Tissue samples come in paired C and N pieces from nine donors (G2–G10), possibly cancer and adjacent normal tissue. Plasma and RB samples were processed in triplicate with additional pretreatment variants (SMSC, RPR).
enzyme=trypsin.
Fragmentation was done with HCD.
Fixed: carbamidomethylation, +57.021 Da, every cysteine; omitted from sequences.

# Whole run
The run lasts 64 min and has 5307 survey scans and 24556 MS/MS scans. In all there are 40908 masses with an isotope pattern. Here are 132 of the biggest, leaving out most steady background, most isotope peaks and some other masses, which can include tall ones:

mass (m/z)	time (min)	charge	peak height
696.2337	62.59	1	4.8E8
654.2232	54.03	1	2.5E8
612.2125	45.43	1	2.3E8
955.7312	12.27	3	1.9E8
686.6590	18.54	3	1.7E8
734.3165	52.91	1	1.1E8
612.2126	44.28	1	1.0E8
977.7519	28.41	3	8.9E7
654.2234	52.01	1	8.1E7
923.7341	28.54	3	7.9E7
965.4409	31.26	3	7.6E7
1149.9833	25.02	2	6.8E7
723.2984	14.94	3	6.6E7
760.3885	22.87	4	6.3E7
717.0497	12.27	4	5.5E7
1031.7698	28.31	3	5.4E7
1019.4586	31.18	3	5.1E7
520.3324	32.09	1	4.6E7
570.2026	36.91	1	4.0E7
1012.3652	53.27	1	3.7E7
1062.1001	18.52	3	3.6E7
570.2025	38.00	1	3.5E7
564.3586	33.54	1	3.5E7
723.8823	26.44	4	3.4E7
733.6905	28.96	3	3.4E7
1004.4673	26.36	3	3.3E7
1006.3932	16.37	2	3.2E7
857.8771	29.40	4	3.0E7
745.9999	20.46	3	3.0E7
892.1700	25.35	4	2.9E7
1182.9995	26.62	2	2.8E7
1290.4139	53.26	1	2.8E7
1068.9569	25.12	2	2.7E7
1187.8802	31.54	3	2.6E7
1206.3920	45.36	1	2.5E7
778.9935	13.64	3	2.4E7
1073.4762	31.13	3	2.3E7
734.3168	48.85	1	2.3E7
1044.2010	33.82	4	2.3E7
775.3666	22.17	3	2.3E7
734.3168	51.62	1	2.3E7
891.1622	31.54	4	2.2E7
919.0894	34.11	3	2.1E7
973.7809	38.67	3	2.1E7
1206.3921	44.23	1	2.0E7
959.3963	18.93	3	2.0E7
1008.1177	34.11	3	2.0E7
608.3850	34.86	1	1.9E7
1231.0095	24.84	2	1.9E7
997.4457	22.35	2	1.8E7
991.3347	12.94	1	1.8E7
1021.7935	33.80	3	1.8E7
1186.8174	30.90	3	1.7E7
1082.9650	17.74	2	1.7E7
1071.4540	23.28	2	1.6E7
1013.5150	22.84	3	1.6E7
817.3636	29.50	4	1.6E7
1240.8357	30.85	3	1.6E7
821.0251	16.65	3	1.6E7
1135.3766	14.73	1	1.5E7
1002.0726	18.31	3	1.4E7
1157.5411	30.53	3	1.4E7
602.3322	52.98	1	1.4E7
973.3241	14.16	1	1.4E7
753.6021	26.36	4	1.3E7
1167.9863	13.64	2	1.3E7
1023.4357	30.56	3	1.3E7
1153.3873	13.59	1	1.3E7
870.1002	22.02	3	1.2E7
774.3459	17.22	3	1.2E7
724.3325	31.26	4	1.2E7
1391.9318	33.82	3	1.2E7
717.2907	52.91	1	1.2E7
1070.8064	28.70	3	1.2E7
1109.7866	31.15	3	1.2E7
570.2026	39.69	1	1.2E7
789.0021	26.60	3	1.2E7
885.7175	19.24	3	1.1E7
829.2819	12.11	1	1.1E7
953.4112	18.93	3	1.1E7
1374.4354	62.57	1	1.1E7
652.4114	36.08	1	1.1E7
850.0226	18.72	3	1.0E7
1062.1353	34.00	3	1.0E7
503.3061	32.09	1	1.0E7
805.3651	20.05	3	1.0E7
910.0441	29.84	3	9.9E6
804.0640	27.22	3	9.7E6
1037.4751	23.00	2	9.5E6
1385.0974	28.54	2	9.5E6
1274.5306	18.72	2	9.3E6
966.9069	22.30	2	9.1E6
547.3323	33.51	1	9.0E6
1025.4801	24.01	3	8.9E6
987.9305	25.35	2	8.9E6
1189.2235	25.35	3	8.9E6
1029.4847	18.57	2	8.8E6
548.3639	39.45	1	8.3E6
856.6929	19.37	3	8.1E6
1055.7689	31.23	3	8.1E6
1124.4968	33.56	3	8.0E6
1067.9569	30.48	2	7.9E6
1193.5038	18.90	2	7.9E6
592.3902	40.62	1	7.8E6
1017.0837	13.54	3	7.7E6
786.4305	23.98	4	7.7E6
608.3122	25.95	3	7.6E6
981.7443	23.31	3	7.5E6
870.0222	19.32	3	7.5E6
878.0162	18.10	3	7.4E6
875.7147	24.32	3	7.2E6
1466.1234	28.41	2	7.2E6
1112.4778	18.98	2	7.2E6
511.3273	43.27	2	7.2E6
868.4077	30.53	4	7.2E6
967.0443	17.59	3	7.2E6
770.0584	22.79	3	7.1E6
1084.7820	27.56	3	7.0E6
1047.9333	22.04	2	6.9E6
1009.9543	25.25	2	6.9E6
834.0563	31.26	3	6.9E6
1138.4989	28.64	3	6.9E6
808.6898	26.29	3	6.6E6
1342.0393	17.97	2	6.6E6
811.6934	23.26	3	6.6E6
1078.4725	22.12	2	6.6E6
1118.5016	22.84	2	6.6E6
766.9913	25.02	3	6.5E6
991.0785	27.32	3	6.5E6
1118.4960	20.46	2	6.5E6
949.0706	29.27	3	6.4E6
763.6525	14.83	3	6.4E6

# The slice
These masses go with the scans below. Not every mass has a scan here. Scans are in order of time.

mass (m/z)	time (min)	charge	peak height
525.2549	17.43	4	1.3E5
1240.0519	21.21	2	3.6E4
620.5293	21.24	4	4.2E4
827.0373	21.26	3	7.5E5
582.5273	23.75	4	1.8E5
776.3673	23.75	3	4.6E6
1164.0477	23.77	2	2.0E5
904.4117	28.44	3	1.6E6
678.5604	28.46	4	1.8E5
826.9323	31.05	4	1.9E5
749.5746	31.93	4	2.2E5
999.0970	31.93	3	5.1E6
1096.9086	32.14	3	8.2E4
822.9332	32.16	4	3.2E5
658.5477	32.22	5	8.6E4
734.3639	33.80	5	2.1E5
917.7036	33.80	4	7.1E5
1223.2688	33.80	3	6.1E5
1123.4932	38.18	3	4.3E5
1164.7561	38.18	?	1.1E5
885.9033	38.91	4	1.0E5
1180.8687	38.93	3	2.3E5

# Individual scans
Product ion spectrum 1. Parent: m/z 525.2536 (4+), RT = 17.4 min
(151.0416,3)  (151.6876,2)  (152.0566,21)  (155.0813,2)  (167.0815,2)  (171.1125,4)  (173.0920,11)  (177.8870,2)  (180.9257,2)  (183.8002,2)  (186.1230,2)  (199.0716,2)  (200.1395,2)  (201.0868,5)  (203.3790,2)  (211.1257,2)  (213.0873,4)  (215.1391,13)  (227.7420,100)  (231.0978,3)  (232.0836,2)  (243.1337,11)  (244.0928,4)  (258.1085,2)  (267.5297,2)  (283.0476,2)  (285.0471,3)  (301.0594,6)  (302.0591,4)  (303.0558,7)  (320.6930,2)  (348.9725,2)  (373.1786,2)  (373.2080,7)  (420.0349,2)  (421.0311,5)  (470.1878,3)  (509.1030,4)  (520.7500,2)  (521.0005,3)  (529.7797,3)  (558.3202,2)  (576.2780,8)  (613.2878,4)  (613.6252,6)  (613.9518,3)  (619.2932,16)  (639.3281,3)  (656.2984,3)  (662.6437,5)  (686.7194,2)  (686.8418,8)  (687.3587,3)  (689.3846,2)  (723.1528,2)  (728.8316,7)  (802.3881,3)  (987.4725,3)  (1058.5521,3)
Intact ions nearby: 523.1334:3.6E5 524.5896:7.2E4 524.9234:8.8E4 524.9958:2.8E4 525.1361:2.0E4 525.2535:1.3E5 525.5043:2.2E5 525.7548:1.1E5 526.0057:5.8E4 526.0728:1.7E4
Shortlist:
1. LEEAAKPDEQGQDEGKPEK - 90%
Peak identities:
373.2080  y3
558.3202  y5
802.3881  y7
987.4725  y9
728.8316  y13 2+
576.2780  y16 3+
619.2932  y17 3+
243.1337  b2
215.1391  a2
520.7500  precursor-H2O 4+
521.0005  precursor-NH3 4+
470.1878  PDEQ internal

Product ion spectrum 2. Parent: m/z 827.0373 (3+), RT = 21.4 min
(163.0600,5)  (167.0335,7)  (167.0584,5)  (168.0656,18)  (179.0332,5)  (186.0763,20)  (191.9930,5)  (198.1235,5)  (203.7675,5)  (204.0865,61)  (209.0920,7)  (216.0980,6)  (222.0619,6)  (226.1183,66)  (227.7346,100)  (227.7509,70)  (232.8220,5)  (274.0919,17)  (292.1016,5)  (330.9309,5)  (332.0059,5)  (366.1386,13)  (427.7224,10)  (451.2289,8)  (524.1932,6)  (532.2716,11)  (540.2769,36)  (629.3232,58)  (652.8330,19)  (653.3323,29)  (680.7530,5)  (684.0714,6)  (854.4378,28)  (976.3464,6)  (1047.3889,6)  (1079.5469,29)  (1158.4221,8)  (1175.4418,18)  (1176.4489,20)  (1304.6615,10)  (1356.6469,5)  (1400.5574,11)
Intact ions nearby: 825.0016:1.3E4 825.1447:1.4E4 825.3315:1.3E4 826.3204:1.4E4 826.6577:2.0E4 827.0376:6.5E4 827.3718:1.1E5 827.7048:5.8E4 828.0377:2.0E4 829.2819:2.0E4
Shortlist:
1. DGGGENTDTEAQPQPQPQPPSSNK - 90%
Peak identities:
532.2716  y5
629.3232  y6
854.4378  y8
427.7224  y8 2+
1079.5469  y10
540.2769  y10 2+
1304.6615  y12
652.8330  y12 2+
976.3464  b10
1047.3889  b11
1175.4418  b12
1400.5574  b14
1158.4221  b12-NH3
451.2289  QPQP internal
653.3323  y12 2+ isotope
1176.4489  b12 isotope

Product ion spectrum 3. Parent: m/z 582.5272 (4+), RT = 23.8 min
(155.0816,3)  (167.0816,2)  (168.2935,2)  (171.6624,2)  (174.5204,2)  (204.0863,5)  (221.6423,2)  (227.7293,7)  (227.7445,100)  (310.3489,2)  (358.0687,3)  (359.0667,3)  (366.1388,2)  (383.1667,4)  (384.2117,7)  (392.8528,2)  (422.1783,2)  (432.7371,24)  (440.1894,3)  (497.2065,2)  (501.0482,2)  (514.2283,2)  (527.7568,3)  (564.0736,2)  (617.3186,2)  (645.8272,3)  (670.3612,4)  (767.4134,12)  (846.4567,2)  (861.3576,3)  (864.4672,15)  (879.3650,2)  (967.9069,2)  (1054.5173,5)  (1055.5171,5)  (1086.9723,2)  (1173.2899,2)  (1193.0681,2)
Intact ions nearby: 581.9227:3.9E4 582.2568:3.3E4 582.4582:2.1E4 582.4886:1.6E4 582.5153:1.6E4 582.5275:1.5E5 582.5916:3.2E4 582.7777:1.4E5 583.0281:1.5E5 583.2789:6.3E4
Shortlist:
1. GGGGPGGGGPGGGGASGGPSQPPGGGGPGIR - 90%
Peak identities:
221.6423  y4 2+
670.3612  y8
767.4134  y9
384.2117  y9 2+
864.4672  y10
432.7371  y10 2+
617.3186  y14 2+
645.8272  y15 2+
383.1667  b6
440.1894  b7
497.2065  b8
879.3650  b14
422.1783  b7-H2O
861.3576  b14-H2O

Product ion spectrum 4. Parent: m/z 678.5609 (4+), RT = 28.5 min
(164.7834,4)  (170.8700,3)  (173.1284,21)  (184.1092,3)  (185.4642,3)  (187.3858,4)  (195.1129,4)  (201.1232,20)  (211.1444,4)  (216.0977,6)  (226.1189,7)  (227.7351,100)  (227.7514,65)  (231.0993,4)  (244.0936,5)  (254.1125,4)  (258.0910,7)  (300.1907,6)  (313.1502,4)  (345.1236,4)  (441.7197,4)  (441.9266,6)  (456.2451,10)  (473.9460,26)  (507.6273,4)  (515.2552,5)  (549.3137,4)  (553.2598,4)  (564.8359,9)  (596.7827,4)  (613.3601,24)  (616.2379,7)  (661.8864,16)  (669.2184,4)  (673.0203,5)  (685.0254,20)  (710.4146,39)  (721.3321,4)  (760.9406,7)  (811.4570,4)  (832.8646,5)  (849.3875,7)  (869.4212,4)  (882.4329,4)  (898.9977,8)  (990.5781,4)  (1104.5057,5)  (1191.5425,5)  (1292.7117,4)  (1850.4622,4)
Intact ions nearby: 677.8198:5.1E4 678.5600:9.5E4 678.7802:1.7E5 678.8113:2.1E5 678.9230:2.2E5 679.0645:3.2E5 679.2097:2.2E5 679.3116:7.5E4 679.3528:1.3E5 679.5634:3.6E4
Shortlist:
1. QSPQSASLTFGEGTESPSAQSCQQAK - 90%
Peak identities:
721.3321  y6
849.3875  y7
1104.5057  y10
1191.5425  y11
832.8646  y16 2+
216.0977  b2
313.1502  b3
201.1232  y2-NH3
882.4329  b9-H2O

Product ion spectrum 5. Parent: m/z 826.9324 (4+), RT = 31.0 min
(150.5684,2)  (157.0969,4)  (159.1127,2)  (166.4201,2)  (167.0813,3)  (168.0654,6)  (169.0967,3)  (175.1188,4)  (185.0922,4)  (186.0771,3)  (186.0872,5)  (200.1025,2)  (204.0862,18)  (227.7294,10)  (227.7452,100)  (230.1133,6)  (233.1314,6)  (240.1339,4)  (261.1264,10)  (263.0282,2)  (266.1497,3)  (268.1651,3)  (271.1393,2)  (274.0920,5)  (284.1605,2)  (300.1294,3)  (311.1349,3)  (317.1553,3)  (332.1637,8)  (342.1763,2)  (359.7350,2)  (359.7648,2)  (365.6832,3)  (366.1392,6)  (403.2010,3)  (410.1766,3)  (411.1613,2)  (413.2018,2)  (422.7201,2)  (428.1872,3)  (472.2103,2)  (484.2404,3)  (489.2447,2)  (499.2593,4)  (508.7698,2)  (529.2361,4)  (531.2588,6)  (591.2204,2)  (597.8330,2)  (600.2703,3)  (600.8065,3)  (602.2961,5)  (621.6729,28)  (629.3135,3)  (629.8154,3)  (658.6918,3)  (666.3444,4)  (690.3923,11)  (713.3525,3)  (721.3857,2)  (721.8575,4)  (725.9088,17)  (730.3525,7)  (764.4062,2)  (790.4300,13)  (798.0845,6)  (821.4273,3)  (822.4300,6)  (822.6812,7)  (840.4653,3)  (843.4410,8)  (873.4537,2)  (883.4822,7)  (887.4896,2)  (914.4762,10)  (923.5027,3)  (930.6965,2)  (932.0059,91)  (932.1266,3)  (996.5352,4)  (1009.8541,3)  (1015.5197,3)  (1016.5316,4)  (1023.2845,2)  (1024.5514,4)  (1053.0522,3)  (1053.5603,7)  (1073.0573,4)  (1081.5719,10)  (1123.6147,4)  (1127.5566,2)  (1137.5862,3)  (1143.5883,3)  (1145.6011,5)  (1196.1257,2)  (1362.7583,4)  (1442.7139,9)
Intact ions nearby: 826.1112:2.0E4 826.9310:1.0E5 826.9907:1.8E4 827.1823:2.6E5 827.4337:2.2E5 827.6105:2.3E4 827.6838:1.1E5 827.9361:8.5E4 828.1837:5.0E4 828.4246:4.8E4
Shortlist:
1. M(+15.99)LAAQAQLATQGGGQPSVEAPAAPRPTATQLTR - 99%
Peak identities:
175.1188  y1
790.4300  y7
887.4896  y8
690.3923  y13 2+
725.9088  y14 2+
883.4822  y17 2+
932.0059  y18 2+
621.6729  y18 3+
1024.5514  y20 2+
1053.0522  y21 2+
1081.5719  y22 2+
721.3857  y22 3+
1145.6011  y23 2+
1196.1257  y24 2+
821.4273  y25 3+
261.1264  b2
332.1637  b3
403.2010  b4
531.2588  b5
602.2961  b6
730.3525  b7
843.4410  b8
914.4762  b9
1015.5197  b10
1143.5883  b11
1442.7139  b15
1123.6147  y10-NH3
597.8330  y11-NH3 2+
1362.7583  y13-NH3
923.5027  y18-NH3 2+
1073.0573  y22-NH3 2+
268.1651  b3-CH4SO
233.1314  a2
822.4300  precursor-H2O 4+
822.6812  precursor-NH3 4+
157.0969  PS-CO internal
167.0813  PS-H2O internal
169.0967  AP internal
185.0922  PS internal
186.0872  QG internal
200.1025  AQ internal
230.1133  TQ internal
240.1339  APA internal
266.1497  PSV-H2O internal
271.1393  AAQ internal
284.1605  PSV internal
300.1294  QGGG internal
342.1763  AAQA internal
413.2018  PSVE internal
484.2404  PSVEA internal
1053.5603  y21 2+ isotope

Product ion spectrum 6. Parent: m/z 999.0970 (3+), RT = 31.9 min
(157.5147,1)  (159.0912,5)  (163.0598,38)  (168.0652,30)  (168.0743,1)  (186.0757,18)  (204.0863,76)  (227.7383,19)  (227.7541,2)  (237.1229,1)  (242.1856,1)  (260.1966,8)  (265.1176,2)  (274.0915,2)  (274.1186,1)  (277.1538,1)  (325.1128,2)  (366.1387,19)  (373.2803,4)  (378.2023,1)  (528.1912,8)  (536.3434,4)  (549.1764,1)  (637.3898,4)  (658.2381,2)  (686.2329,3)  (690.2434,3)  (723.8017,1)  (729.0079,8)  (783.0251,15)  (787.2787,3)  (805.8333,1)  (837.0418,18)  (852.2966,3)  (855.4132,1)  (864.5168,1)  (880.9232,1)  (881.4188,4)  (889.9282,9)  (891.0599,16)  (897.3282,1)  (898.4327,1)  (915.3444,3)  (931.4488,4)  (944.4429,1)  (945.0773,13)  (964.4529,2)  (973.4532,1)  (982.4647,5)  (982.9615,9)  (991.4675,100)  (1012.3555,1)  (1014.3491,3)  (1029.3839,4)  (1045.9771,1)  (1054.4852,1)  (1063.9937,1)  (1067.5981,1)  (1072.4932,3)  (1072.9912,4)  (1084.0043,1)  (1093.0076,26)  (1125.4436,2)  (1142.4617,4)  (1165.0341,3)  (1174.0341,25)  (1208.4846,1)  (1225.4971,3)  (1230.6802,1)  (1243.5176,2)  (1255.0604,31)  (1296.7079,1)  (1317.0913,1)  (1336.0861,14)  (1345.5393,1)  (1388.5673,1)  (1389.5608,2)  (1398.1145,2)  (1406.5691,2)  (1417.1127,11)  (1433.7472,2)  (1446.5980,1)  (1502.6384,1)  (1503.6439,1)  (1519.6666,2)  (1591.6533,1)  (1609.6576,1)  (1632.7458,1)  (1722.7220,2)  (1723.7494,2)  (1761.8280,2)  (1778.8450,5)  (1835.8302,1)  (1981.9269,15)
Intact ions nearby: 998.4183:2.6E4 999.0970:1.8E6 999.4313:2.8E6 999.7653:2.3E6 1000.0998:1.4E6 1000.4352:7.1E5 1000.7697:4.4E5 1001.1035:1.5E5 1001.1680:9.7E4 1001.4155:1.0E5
Shortlist:
1. WSCDHTQN(+1216.42)ITYLLK - 90%
Peak identities:
260.1966  y2
373.2803  y3
536.3434  y4
637.3898  y5
864.5168  y7
1230.6802  y10
274.1186  b2
549.1764  b4
686.2329  b5
787.2787  b6
915.3444  b7
1029.3839  b8
1142.4617  b9
1243.5176  b10
1406.5691  b11
1519.6666  b12
1632.7458  b13
242.1856  y2-H2O
897.3282  b7-H2O
1012.3555  b8-NH3
1125.4436  b9-NH3
1225.4971  b10-H2O
1388.5673  b11-H2O
1389.5608  b11-NH3
1502.6384  b12-NH3
658.2381  a5
168.0652  ox HexNAc-2H2O
186.0757  ox HexNAc-H2O
204.0863  ox HexNAc
366.1387  ox HexHexNAc
528.1912  ox Hex2HexNAc
729.0079  Y2 3+
783.0251  Y3 3+
837.0418  Y4 3+
889.9282  Y0 2+
891.0599  Y5 3+
991.4675  Y1 2+
1093.0076  Y2 2+
1174.0341  Y3 2+
1255.0604  Y4 2+
1336.0861  Y5 2+
1778.8450  Y0
1981.9269  Y1
237.1229  TY-CO internal
265.1176  TY internal
277.1538  YL internal
378.2023  ITY internal
159.0912  W immonium
1503.6439  b12-NH3 isotope

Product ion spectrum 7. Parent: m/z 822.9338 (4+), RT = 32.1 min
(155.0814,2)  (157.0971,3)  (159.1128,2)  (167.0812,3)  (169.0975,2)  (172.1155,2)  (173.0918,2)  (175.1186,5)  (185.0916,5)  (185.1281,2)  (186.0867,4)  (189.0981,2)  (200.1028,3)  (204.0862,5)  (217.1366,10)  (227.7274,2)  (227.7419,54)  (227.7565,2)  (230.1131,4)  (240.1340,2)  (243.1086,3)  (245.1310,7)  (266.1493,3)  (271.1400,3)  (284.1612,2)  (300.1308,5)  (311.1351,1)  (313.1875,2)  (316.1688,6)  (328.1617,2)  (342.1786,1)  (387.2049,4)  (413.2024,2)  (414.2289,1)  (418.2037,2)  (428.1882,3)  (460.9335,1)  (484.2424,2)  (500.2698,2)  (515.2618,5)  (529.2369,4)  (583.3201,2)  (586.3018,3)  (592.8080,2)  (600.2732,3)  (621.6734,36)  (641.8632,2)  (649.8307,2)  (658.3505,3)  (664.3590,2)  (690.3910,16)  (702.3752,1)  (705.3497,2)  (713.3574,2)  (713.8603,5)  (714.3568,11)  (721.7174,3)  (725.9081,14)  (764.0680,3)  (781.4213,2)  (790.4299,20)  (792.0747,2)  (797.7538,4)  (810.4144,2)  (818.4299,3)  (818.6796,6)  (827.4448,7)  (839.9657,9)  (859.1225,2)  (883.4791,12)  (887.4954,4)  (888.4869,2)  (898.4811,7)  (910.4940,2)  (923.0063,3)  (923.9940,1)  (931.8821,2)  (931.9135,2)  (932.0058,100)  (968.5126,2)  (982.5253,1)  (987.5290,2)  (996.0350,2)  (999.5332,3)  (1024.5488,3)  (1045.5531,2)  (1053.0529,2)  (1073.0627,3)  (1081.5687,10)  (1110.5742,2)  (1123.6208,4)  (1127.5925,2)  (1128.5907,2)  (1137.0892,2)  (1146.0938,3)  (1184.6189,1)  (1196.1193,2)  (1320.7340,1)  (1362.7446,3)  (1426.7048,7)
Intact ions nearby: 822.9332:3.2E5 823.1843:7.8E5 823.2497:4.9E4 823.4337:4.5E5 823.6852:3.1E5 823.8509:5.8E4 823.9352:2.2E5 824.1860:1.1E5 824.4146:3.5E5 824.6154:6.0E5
Relative to scan 5, the neutral mass is about 15.99 Da lighter. Recurring here: scan 5's y14 2+, y17 2+, y18 2+, y18 3+, y20 2+, y21 2+, y22 2+ and y24 2+. Moved by the same mass: that scan's b2 to 245.1310, b3 to 316.1688, b4 to 387.2049, b5 to 515.2618, b6 to 586.3018.
Shortlist:
1. MLAAQAQLATQGGGQPSVEAPAAPRPTATQLTR - 98%
Peak identities:
175.1186  y1
887.4954  y8
641.8632  y12 2+
690.3910  y13 2+
725.9081  y14 2+
839.9657  y16 2+
883.4791  y17 2+
932.0058  y18 2+
621.6734  y18 3+
996.0350  y19 2+
664.3590  y19 3+
1024.5488  y20 2+
1053.0529  y21 2+
702.3752  y21 3+
1081.5687  y22 2+
764.0680  y23 3+
1196.1193  y24 2+
797.7538  y24 3+
859.1225  y26 3+
245.1310  b2
316.1688  b3
387.2049  b4
515.2618  b5
586.3018  b6
714.3568  b7
827.4448  b8
898.4811  b9
999.5332  b10
1127.5925  b11
1184.6189  b12
1426.7048  b15
1123.6208  y10-NH3
1362.7446  y13-NH3
781.4213  y15-H2O 2+
923.0063  y18-H2O 2+
987.5290  y19-NH3 2+
1073.0627  y22-NH3 2+
1137.0892  y23-NH3 2+
810.4144  b8-NH3
217.1366  a2
818.4299  precursor-H2O 4+
818.6796  precursor-NH3 4+
155.0814  AT-H2O internal
157.0971  PS-CO internal
167.0812  PS-H2O internal
169.0975  AP internal
173.0918  AT internal
185.0916  PS internal
185.1281  LA internal
186.0867  QG internal
200.1028  AQ internal
230.1131  TQ internal
240.1340  APA internal
243.1086  QGG internal
266.1493  PSV-H2O internal
271.1400  AAQ internal
284.1612  PSV internal
300.1308  QGGG internal
313.1875  AQL internal
328.1617  QAQ internal
342.1786  AAQA internal
413.2024  PSVE internal
484.2424  PSVEA internal
1128.5907  b11 isotope

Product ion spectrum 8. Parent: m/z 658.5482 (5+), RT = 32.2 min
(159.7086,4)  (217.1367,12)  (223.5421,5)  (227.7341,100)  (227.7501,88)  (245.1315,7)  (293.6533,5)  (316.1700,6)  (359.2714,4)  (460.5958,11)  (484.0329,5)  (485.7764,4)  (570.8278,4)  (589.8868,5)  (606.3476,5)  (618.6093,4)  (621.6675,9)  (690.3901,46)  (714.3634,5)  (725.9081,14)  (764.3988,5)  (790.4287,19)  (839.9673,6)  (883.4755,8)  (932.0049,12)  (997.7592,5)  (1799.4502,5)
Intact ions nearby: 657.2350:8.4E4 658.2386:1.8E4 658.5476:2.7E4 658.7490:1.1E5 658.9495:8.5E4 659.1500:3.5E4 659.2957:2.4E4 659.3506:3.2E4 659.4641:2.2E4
The same neutral mass as scan 7, at another charge and at about the same time. Shared peaks include scan 7's b3, b7, y13 2+, y14 2+, y16 2+, y17 2+, y18 2+ and y18 3+.
Shortlist:
1. MLAAQAQLATQGGGQPSVEAPAAPRPTATQLTR - 90%
Peak identities:
790.4287  y7
570.8278  y10 2+
606.3476  y11 2+
690.3901  y13 2+
460.5958  y13 3+
725.9081  y14 2+
839.9673  y16 2+
883.4755  y17 2+
932.0049  y18 2+
621.6675  y18 3+
245.1315  b2
316.1700  b3
714.3634  b7
217.1367  a2

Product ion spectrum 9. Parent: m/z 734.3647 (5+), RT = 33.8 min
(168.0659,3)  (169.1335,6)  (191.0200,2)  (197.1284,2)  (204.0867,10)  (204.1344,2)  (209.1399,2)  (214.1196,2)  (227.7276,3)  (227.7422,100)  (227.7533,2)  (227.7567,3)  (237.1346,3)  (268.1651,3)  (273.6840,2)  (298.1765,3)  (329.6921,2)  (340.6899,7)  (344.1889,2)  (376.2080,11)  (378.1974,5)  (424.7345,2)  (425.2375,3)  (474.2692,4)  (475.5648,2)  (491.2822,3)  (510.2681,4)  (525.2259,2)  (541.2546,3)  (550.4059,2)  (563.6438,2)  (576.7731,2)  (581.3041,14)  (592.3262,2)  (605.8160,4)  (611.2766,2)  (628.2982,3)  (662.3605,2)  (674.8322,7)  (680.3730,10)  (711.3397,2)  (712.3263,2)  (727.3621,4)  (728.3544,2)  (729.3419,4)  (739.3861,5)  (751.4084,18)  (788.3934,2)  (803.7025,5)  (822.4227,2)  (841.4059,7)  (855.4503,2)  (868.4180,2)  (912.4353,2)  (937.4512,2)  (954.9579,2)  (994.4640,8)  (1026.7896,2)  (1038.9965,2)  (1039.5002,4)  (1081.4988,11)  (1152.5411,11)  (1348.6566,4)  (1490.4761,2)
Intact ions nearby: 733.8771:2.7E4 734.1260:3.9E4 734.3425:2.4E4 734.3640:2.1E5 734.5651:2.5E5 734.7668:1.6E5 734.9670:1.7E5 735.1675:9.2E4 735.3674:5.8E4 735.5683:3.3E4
Shortlist:
1. HVSSVAVAPVTSENVNPASSGITDPVASGDTETLSSGK - 99%
Peak identities:
204.1344  y2
378.1974  y4
491.2822  y5
592.3262  y6
822.4227  y8
937.4512  y9
994.4640  y10
1081.4988  y11
541.2546  y11 2+
1152.5411  y12
576.7731  y12 2+
1348.6566  y14
674.8322  y14 2+
954.9579  y20 2+
1038.9965  y22 2+
237.1346  b2
510.2681  b5
581.3041  b6
680.3730  b7
340.6899  b7 2+
751.4084  b8
376.2080  b8 2+
424.7345  b9 2+
474.2692  b10 2+
739.3861  b15 2+
662.3605  b7-H2O
209.1399  a2
169.1335  PV-CO internal
197.1284  PV internal
214.1196  NV internal
268.1651  VAP internal
298.1765  PVT internal
628.2982  PVTSEN internal
425.2375  b9 2+ isotope
1039.5002  y22 2+ isotope

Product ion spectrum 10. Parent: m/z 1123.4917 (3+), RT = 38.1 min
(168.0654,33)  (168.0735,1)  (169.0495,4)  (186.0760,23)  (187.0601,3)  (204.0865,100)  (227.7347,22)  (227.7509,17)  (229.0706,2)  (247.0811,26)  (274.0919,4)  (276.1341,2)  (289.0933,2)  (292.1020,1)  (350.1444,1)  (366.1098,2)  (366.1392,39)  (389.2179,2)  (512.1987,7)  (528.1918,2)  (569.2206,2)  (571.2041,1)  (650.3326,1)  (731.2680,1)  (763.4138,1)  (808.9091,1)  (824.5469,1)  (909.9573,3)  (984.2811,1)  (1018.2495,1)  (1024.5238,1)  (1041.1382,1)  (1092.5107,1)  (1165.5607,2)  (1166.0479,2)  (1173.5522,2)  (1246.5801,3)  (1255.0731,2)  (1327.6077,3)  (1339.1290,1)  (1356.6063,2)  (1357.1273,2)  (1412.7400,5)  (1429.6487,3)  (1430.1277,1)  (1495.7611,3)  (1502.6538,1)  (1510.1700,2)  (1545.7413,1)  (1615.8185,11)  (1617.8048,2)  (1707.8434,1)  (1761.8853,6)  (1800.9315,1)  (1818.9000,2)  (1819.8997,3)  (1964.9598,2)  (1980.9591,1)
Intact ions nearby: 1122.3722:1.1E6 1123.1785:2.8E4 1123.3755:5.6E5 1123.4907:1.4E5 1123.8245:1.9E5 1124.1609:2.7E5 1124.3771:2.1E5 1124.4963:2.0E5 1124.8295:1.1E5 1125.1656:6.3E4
Shortlist:
1. FQLLNFSSSELK carrying about 1956 Da of N-glycan of unsettled composition - 90%
Peak identities:
650.3326  y6
276.1341  b2
389.2179  b3
763.4138  b6
168.0654  ox HexNAc-2H2O
186.0760  ox HexNAc-H2O
204.0865  ox HexNAc
366.1392  ox HexHexNAc
512.1987  ox HexHexNAcFuc
528.1918  ox Hex2HexNAc
909.9573  Y2 2+
1412.7400  Y0
1615.8185  Y1
1761.8853  Y1+Fuc
1818.9000  Y2
1964.9598  Y2+Fuc
1980.9591  Y3
1819.8997  Y2 isotope

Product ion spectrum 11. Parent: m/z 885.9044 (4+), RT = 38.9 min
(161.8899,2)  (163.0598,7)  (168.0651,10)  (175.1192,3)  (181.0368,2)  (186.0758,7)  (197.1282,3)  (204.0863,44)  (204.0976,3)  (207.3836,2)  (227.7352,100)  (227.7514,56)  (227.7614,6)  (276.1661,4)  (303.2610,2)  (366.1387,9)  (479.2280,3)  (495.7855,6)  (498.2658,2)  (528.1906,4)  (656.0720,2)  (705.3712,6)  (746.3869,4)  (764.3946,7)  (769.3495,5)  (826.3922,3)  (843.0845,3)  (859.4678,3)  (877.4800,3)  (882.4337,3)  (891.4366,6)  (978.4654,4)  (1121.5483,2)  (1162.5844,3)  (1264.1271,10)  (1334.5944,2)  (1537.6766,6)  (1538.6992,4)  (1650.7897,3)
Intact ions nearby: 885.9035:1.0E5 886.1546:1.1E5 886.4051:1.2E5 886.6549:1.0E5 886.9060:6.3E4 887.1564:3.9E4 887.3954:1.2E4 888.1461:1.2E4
Shortlist:
1. ITAPAYFILGGN(+1216.42)QSGEGCVITR - 90%
Peak identities:
175.1192  y1
276.1661  y2
705.3712  y6
891.4366  y8
978.4654  y9
1334.5944  y13
764.3946  b7
877.4800  b8
197.1282  b2-H2O
746.3869  b7-H2O
859.4678  b8-H2O
168.0651  ox HexNAc-2H2O
186.0758  ox HexNAc-H2O
204.0863  ox HexNAc
366.1387  ox HexHexNAc
528.1906  ox Hex2HexNAc
843.0845  Y1 3+
1162.5844  Y0 2+
1264.1271  Y1 2+
479.2280  PAYF internal

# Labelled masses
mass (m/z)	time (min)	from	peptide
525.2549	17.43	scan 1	LEEAAKPDEQGQDEGKPEK
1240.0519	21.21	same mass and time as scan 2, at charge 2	DGGGENTDTEAQPQPQPQPPSSNK
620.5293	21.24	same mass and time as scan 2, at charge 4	DGGGENTDTEAQPQPQPQPPSSNK
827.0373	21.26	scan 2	DGGGENTDTEAQPQPQPQPPSSNK
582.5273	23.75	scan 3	GGGGPGGGGPGGGGASGGPSQPPGGGGPGIR
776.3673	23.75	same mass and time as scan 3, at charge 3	GGGGPGGGGPGGGGASGGPSQPPGGGGPGIR
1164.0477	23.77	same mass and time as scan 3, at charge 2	GGGGPGGGGPGGGGASGGPSQPPGGGGPGIR
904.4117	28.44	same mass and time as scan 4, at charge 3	QSPQSASLTFGEGTESPSAQSCQQAK
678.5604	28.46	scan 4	QSPQSASLTFGEGTESPSAQSCQQAK
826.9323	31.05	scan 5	M(+15.99)LAAQAQLATQGGGQPSVEAPAAPRPTATQLTR
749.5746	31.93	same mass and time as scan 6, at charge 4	WSCDHTQN(+1216.42)ITYLLK
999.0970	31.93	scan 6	WSCDHTQN(+1216.42)ITYLLK
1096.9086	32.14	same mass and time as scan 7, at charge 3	MLAAQAQLATQGGGQPSVEAPAAPRPTATQLTR
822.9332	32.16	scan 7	MLAAQAQLATQGGGQPSVEAPAAPRPTATQLTR
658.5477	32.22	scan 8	MLAAQAQLATQGGGQPSVEAPAAPRPTATQLTR
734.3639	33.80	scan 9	HVSSVAVAPVTSENVNPASSGITDPVASGDTETLSSGK
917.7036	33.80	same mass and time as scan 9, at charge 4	HVSSVAVAPVTSENVNPASSGITDPVASGDTETLSSGK
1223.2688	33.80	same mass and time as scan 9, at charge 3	HVSSVAVAPVTSENVNPASSGITDPVASGDTETLSSGK
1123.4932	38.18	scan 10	FQLLNFSSSELK, glycosylated (about 1956 Da of glycan, composition uncertain)
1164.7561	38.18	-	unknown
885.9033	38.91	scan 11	ITAPAYFILGGN(+1216.42)QSGEGCVITR
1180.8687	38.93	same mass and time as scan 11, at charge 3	ITAPAYFILGGN(+1216.42)QSGEGCVITR